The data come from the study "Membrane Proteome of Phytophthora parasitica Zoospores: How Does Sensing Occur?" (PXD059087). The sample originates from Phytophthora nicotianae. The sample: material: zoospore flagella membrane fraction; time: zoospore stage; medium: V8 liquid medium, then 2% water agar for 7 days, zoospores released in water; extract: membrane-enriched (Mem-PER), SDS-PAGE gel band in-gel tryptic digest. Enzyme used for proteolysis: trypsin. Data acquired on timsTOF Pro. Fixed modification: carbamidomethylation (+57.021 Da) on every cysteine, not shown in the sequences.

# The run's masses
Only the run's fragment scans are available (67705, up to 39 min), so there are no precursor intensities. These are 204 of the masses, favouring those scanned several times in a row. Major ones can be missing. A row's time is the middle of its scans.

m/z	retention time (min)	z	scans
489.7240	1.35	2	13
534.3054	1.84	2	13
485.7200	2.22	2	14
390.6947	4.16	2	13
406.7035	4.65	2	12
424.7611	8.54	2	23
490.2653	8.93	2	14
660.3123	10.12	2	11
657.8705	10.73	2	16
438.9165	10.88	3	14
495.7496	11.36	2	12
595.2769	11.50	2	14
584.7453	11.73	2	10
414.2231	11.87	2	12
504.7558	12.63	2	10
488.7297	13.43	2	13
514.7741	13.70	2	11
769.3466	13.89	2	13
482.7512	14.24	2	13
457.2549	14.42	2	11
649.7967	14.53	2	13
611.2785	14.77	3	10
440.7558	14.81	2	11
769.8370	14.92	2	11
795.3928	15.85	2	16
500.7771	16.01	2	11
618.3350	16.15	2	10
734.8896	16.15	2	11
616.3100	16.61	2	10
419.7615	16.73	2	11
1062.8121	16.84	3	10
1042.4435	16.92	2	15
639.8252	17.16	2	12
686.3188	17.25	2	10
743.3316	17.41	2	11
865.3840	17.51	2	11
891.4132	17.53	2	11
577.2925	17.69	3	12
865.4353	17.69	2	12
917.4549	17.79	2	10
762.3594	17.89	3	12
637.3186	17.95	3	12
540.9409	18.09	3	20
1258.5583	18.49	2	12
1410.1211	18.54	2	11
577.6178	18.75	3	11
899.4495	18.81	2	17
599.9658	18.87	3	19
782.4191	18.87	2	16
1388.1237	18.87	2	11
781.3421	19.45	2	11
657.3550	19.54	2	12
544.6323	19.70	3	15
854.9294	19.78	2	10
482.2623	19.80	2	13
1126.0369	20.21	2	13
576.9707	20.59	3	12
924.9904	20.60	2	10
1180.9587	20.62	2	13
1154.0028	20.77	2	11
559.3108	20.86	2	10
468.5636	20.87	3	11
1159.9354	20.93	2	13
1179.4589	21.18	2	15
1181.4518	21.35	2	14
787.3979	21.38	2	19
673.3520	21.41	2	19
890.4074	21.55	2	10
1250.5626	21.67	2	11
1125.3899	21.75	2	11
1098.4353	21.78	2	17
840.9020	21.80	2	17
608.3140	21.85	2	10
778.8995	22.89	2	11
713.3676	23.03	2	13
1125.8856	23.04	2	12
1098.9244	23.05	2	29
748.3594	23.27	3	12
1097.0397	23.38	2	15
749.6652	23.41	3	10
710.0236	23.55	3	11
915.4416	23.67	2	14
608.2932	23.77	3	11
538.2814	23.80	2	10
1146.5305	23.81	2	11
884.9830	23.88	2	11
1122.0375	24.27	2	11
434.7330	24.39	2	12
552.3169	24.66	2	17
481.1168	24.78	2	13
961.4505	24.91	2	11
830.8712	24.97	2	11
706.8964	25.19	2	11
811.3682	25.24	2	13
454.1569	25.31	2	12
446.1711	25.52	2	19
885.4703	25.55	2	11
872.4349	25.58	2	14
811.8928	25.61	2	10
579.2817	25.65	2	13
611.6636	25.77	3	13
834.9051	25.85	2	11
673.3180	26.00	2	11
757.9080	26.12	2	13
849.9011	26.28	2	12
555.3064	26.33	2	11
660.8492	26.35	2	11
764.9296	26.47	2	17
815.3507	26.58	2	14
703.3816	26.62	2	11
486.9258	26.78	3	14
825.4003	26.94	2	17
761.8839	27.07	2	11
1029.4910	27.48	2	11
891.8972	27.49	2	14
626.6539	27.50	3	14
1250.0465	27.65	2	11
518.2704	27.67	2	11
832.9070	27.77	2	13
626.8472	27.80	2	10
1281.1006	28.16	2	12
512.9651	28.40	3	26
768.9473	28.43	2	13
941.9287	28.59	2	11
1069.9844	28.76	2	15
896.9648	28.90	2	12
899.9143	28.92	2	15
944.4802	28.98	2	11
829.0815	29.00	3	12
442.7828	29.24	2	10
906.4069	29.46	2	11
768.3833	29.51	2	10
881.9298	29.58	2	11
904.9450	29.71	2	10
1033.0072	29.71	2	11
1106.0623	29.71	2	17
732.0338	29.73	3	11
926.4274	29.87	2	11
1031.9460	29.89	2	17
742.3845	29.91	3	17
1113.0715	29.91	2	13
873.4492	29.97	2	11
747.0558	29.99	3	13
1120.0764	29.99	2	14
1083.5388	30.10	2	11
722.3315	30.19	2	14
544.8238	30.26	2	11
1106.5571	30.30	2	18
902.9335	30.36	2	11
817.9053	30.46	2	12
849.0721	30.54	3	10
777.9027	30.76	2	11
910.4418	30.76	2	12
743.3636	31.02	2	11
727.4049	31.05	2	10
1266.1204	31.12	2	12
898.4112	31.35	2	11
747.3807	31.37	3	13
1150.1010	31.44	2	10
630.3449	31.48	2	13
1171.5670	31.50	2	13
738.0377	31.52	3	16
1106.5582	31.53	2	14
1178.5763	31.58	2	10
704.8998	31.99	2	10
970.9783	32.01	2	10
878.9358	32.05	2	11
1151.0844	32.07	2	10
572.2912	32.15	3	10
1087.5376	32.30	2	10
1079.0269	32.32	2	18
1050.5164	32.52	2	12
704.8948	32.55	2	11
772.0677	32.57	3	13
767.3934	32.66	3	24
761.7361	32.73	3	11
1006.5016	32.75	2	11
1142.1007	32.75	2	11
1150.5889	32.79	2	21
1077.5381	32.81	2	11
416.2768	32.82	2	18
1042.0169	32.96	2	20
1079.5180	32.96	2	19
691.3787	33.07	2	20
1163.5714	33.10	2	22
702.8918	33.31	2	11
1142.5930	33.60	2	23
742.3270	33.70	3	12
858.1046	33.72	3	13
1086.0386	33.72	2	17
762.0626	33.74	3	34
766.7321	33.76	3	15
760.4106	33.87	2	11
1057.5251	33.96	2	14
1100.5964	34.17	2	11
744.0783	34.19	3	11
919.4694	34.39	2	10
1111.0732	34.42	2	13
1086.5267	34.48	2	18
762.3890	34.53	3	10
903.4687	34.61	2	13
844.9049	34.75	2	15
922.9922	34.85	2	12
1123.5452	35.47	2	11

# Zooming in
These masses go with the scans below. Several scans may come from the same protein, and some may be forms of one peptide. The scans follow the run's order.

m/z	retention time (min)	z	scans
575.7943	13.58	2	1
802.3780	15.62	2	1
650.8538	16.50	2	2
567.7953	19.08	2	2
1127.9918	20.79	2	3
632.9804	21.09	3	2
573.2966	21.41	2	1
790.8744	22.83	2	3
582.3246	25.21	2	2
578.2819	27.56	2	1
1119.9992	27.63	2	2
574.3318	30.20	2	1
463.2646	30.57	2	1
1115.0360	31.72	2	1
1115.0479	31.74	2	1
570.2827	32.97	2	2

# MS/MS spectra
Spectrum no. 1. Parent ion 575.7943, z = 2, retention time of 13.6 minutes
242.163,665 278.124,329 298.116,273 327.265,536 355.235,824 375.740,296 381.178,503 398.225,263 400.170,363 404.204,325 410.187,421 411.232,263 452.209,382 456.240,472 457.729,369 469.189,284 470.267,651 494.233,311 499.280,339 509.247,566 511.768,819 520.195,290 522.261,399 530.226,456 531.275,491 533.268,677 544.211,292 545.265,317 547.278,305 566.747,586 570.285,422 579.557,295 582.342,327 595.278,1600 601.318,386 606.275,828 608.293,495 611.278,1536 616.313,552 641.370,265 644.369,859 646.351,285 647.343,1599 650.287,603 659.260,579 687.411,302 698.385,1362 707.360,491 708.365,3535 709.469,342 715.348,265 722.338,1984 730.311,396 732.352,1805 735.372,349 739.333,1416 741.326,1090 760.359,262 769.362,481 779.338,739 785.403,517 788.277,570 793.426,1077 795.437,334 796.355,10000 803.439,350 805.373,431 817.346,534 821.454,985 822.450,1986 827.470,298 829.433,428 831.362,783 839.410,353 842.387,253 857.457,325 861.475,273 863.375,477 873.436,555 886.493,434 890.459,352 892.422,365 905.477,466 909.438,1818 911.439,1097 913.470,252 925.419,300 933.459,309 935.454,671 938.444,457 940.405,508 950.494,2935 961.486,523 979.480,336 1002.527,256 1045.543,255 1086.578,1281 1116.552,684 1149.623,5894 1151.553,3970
Assignment: AGLLGQTTDM(ox)K 0.99
Peak assignments:
- y5, 611.28
- y6, 739.33
- y7, 796.36
- y8, 909.44
- y9++, 511.77
- b4, 355.24
- b7, 641.37
- y5-CH4SO, 547.28
- y7-CH4SO, 732.35
- y7-NH3, 779.34
- y8-NH3, 892.42
- y10-H2O++, 531.28

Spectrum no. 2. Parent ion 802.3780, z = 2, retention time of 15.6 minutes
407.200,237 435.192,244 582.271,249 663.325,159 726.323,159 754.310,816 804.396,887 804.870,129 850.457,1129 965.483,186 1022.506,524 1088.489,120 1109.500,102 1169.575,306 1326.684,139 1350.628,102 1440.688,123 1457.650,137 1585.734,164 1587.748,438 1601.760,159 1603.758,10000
Assignment: YDGVFGDPGNHAQVK 0.99
Peak assignments:
- y8, 850.46
- y9, 965.48
- y10, 1022.51
- y11, 1169.58
- y14, 1440.69
- b4, 435.19
- b7, 754.31
- b14, 1457.65
- prec, 1603.76

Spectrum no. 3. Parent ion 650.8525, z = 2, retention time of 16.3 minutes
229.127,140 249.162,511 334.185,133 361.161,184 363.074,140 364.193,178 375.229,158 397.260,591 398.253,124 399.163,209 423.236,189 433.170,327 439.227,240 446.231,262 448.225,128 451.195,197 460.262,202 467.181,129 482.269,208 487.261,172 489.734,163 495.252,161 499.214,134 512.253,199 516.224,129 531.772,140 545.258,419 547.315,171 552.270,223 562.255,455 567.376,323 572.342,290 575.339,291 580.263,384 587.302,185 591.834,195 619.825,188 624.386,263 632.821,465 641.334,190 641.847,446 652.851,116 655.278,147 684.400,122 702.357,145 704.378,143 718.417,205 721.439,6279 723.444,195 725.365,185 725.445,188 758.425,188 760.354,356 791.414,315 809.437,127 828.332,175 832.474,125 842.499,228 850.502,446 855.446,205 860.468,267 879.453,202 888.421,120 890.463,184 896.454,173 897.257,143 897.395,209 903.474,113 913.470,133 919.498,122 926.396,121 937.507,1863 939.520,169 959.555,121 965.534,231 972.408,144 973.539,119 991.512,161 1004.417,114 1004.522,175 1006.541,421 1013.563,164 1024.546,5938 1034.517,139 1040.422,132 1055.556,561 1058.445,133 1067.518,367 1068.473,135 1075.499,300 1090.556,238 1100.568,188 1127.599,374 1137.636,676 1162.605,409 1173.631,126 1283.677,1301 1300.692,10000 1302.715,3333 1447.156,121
Assignment: YLSSEPGGIHLK 0.99
Peak assignments:
- y3, 397.26
- y6, 624.39
- y7, 721.44
- y9, 937.51
- y10, 1024.55
- y11, 1137.64
- b3, 364.19
- b5, 580.26
- y8-H2O, 832.47
- y9-H2O, 919.50
- y9-H2O++, 460.26
- y10-H2O, 1006.54
- b5-H2O, 562.26
- b10-H2O++, 512.25
- a2, 249.16
- a5, 552.27
- prec-H2O++, 641.85
- prec, 1300.69

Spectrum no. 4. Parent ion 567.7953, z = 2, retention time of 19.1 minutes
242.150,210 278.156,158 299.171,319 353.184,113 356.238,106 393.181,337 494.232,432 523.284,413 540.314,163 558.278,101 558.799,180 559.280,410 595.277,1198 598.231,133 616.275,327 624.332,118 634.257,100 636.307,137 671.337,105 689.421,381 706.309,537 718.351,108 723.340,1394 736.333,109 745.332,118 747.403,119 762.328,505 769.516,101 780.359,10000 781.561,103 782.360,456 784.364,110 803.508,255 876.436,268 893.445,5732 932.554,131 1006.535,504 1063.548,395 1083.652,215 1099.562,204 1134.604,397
Against scan 1, the neutral mass is about 16.00 Da lighter. Shifted by that mass: scan 1's y5 to 595.28, y6 to 723.34, y7 to 780.36, y8 to 893.45.
Assignment: AGLLGQTTDMK 0.99
Peak assignments:
- y2, 278.16
- y3, 393.18
- y4, 494.23
- y5, 595.28
- y6, 723.34
- y7, 780.36
- y8, 893.45
- y9, 1006.54
- y10, 1063.55
- b3, 242.15
- b6, 540.31
- y6-NH3, 706.31
- b6-NH3, 523.28
- b7-NH3, 624.33
- prec-H2O++, 558.80
- prec-NH3++, 559.28
- int. LGQ, 299.17

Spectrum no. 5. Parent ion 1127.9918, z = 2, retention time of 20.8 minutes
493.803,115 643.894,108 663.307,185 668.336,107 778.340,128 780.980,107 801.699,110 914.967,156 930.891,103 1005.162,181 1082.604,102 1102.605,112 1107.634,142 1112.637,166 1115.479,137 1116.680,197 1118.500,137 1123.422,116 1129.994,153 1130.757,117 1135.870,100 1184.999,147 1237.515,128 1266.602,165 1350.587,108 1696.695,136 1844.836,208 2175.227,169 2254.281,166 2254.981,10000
Assignment: VTGDNGESEM(ox)SILQDSTGADGR 0.60
Peak assignments:
- y7, 663.31
- y8, 778.34
- b11, 1123.42
- prec, 2254.98

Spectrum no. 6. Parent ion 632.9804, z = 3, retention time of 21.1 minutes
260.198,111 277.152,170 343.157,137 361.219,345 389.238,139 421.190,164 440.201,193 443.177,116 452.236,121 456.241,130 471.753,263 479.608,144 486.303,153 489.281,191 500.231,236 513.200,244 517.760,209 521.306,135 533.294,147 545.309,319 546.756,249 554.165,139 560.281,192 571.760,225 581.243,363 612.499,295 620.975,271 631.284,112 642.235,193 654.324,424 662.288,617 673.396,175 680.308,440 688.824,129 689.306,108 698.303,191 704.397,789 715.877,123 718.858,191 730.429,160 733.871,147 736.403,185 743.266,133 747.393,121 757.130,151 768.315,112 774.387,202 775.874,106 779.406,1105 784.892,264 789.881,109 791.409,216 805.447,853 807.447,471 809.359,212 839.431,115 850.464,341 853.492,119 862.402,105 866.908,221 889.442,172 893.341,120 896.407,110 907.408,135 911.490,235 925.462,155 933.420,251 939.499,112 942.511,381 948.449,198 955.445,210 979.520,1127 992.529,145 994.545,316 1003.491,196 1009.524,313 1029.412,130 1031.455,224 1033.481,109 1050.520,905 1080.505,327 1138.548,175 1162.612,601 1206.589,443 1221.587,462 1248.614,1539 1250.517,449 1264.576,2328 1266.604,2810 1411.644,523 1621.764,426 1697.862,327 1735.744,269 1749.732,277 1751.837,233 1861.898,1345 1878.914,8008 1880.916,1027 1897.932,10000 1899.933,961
Assignment: EAEHNVFQHTFAPIEK 0.90
Peak assignments:
- y3, 389.24
- y6, 704.40
- y7, 805.45
- y8, 942.51
- y8++, 471.75
- y12++, 715.88
- b5, 581.24
- b6, 680.31
- b8, 955.45
- b9++, 546.76
- b12, 1411.64
- b14, 1621.76
- y8-NH3, 925.46
- b6-H2O, 662.29
- b7-H2O, 809.36
- b15-H2O++, 866.91

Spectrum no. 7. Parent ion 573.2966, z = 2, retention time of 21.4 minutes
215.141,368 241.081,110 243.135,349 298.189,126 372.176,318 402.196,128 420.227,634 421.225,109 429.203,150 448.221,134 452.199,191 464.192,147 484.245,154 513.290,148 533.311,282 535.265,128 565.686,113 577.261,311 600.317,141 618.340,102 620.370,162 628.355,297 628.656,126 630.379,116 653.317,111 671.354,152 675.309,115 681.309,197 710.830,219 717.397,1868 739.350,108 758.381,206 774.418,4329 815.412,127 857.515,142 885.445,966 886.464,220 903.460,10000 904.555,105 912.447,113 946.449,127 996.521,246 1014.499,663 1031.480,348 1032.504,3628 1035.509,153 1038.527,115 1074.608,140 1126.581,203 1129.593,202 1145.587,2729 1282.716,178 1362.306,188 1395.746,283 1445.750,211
Assignment: IEEGPSIWSK 0.99
Peak assignments:
- y3, 420.23
- y4, 533.31
- y6, 717.40
- y7, 774.42
- y8, 903.46
- y9, 1032.50
- b2, 243.14
- b3, 372.18
- b4, 429.20
- b8, 912.45
- y8-H2O, 885.45
- y9-H2O, 1014.50
- a2, 215.14
- prec, 1145.59

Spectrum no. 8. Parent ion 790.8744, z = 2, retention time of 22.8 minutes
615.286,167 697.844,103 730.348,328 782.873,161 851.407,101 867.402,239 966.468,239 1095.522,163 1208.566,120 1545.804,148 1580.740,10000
Assignment: DAWLEVHEEAEPR 0.90
Peak assignments:
- y6, 730.35
- y7, 867.40
- y8, 966.47
- y9, 1095.52
- y11++, 697.84
- b5, 615.29
- b7, 851.41
- prec, 1580.74

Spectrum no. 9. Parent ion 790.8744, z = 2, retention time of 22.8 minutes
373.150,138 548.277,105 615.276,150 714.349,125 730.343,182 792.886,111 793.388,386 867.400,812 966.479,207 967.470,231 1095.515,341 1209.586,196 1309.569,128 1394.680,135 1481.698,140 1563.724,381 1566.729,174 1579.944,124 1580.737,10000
Same precursor as scan 8 and at about the same time. Recurring here: scan 8's b5, y6, y7, y8 and y9.
Assignment: DAWLEVHEEAEPR 0.99
Peak assignments:
- y6, 730.34
- y7, 867.40
- y8, 966.48
- y9, 1095.52
- y11, 1394.68
- b3, 373.15
- b5, 615.28
- b6, 714.35
- b11, 1309.57
- prec, 1580.74

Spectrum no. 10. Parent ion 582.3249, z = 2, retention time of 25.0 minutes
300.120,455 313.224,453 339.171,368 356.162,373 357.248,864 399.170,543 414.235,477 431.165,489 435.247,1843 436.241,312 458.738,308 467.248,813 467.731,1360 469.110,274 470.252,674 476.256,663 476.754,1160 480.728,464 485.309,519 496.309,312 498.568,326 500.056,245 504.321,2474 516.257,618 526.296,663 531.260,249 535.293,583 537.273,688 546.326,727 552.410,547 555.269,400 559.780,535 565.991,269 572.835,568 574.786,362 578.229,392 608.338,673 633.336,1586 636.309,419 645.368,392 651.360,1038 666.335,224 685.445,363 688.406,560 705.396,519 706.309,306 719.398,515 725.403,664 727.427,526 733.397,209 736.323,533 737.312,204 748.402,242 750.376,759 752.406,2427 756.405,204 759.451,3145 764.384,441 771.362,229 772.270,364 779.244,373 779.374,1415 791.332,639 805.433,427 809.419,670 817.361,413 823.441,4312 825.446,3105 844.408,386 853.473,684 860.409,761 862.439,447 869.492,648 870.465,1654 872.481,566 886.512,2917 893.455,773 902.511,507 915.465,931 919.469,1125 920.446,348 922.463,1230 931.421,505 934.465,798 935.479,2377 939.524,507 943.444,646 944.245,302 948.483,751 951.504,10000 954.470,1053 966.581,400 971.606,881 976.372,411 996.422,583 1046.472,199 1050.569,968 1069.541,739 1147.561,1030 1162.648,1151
Assignment: LVQATM(ox)FPLK 0.90
Peak assignments:
- y3, 357.25
- y4, 504.32
- y5, 651.36
- y6, 752.41
- y7, 823.44
- y8, 951.50
- y8++, 476.26
- y9, 1050.57
- y6-CH4SO, 688.41
- y7-H2O, 805.43
- y8-NH3, 934.47
- y8-H2O++, 467.25
- a3, 313.22

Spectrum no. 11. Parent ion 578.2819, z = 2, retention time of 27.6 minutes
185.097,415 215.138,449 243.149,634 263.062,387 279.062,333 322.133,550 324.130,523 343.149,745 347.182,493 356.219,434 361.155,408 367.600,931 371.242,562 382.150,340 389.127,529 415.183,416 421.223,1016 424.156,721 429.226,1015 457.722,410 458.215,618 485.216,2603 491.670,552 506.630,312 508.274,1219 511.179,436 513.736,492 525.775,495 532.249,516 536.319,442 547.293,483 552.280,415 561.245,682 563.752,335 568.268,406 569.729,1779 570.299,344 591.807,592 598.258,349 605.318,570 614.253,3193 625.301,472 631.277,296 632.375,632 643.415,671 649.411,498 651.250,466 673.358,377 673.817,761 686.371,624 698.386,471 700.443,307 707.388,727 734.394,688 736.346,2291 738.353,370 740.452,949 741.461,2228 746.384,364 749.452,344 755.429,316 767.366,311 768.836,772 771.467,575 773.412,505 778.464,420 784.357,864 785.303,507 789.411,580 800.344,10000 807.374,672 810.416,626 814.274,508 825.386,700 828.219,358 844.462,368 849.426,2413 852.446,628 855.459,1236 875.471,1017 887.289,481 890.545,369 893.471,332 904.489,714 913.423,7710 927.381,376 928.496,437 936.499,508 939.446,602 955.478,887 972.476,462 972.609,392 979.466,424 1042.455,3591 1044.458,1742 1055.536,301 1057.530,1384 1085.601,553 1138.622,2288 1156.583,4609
Assignment: IEIWEYM(ox)R 0.99
Peak assignments:
- y3, 485.22
- y4, 614.25
- y5, 800.34
- y6, 913.42
- y7, 1042.46
- b3, 356.22
- y6-CH4SO, 849.43
- a2, 215.14

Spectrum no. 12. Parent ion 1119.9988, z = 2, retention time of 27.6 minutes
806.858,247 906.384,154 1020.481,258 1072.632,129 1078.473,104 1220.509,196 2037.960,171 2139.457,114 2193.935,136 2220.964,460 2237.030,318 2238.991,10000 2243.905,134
Assignment: VTGDNGESEMSILQDSTGADGR 0.60
Peak assignments:
- y9, 906.38
- b12, 1220.51
- prec, 2238.99

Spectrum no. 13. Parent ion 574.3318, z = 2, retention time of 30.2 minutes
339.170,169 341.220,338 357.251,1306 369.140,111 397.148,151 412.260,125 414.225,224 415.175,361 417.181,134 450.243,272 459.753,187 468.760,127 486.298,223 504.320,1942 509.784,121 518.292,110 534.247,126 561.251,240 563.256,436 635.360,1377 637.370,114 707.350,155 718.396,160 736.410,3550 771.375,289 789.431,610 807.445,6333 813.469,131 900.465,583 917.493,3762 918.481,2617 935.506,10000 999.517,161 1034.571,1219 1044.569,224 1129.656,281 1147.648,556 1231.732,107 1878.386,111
Against scan 10, this peptide measures about 15.99 Da lighter. Shared peaks include that scan's y3 and y4. Shifted by that mass: that scan's y5 to 635.36, y6 to 736.41, y7 to 807.45, y8 to 935.51, y9 to 1034.57.
Assignment: LVQATMFPLK 0.99
Peak assignments:
- y3, 357.25
- y4, 504.32
- y5, 635.36
- y6, 736.41
- y7, 807.45
- y8, 935.51
- y9, 1034.57
- b3, 341.22
- b4, 412.26
- y6-H2O, 718.40
- y7-H2O, 789.43
- y8-H2O, 917.49
- y8-NH3, 918.48

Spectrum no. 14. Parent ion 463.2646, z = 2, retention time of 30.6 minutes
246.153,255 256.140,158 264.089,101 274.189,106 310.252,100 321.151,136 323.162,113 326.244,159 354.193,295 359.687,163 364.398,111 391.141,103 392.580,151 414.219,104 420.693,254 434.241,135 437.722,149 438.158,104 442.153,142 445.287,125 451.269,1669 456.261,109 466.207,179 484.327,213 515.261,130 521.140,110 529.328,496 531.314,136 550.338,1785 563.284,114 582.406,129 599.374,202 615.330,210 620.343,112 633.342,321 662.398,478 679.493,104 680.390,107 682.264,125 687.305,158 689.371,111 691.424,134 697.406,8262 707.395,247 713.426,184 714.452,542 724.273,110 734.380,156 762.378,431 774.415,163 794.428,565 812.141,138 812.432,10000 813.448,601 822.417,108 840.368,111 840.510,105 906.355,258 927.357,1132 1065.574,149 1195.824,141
Assignment: IDFVLYR 0.99
Peak assignments:
- y3, 451.27
- y4, 550.34
- y5, 697.41
- y6, 812.43
- y2-NH3, 321.15
- y3-NH3, 434.24
- y5-NH3, 680.39
- y6-H2O, 794.43

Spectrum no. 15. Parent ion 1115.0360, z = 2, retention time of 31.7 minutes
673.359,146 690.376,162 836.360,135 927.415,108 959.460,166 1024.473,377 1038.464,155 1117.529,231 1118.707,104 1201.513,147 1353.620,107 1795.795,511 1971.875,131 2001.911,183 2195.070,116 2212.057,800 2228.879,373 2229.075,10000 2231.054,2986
Assignment: ILSYNVWNTNPSSDVYGSGR 0.60
Peak assignments:
- y9, 927.42
- y10, 1024.47
- y13, 1353.62
- b6, 690.38
- b6-NH3, 673.36

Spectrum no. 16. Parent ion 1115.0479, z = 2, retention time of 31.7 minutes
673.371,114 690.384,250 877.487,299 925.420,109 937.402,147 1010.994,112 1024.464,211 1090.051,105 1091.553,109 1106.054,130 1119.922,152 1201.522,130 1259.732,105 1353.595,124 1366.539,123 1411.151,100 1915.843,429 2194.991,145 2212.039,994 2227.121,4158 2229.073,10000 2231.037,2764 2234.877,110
Assignment: ILSYNVWNTNPSSDVYGSGR 0.90
Peak assignments:
- y10, 1024.46
- y13, 1353.60
- y17, 1915.84
- b6, 690.38
- b9, 1091.55

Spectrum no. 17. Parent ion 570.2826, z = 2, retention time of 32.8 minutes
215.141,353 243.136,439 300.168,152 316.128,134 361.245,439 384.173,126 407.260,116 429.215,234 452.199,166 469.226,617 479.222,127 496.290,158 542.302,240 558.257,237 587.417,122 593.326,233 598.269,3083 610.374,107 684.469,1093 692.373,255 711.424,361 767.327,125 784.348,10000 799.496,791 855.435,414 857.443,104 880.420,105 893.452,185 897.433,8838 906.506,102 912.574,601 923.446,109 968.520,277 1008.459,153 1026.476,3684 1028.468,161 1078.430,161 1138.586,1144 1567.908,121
Compared with scan 11, the neutral mass is about 16.00 Da lighter. Shifted by that mass: that scan's y3 to 469.23, y4 to 598.27, y5 to 784.35, y6 to 897.43, y7 to 1026.48.
Assignment: IEIWEYMR 0.99
Peak assignments:
- y3, 469.23
- y4, 598.27
- y5, 784.35
- y6, 897.43
- y7, 1026.48
- b2, 243.14
- b4, 542.30
- y3-NH3, 452.20
- y5-NH3, 767.33
- y7-H2O, 1008.46
- a2, 215.14
- int. EIW, 429.22
- int. EIWE, 558.26

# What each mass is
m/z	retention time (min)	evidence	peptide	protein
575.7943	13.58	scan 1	AGLLGQTTDM(ox)K	Endonuclease/exonuclease/phosphatase domain-containing protein (W2NZX4)
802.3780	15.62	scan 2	YDGVFGDPGNHAQVK	Endonuclease/exonuclease/phosphatase domain-containing protein (W2NZX4)
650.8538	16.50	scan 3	YLSSEPGGIHLK	Endonuclease/exonuclease/phosphatase domain-containing protein (W2NZX4)
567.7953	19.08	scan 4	AGLLGQTTDMK	Endonuclease/exonuclease/phosphatase domain-containing protein (W2NZX4)
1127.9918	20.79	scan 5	VTGDNGESEM(ox)SILQDSTGADGR (uncertain)	Endonuclease/exonuclease/phosphatase domain-containing protein (W2NZX4), if the peptide is right
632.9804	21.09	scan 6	EAEHNVFQHTFAPIEK	Endonuclease/exonuclease/phosphatase domain-containing protein (W2NZX4)
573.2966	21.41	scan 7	IEEGPSIWSK	Endonuclease/exonuclease/phosphatase domain-containing protein (W2NZX4)
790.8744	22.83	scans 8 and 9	DAWLEVHEEAEPR	Endonuclease/exonuclease/phosphatase domain-containing protein (W2NZX4)
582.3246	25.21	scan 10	LVQATM(ox)FPLK	Endonuclease/exonuclease/phosphatase domain-containing protein (W2NZX4)
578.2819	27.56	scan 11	IEIWEYM(ox)R	Endonuclease/exonuclease/phosphatase domain-containing protein (W2NZX4)
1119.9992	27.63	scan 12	VTGDNGESEMSILQDSTGADGR (uncertain)	Endonuclease/exonuclease/phosphatase domain-containing protein (W2NZX4), if the peptide is right
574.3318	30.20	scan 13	LVQATMFPLK	Endonuclease/exonuclease/phosphatase domain-containing protein (W2NZX4)
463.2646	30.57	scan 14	IDFVLYR	Endonuclease/exonuclease/phosphatase domain-containing protein (W2NZX4)
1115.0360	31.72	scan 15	ILSYNVWNTNPSSDVYGSGR (uncertain)	Endonuclease/exonuclease/phosphatase domain-containing protein (W2NZX4), if the peptide is right
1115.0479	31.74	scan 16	ILSYNVWNTNPSSDVYGSGR	Endonuclease/exonuclease/phosphatase domain-containing protein (W2NZX4)
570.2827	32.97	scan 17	IEIWEYMR	Endonuclease/exonuclease/phosphatase domain-containing protein (W2NZX4)

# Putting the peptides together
- Scans 1, 2, 3, 4, 6, 7, 8, 9, 10, 11, 13, 14, 16 and 17: 10 peptides of Endonuclease/exonuclease/phosphatase domain-containing protein (L914_02398, W2NZX4). These scans cover residues 46-57, 125-134, 192-207, 233-252, 283-297, 326-335, 393-400, 429-452 and 474-480 of its 528 residues. Scans 5, 12 and 15 may belong here too.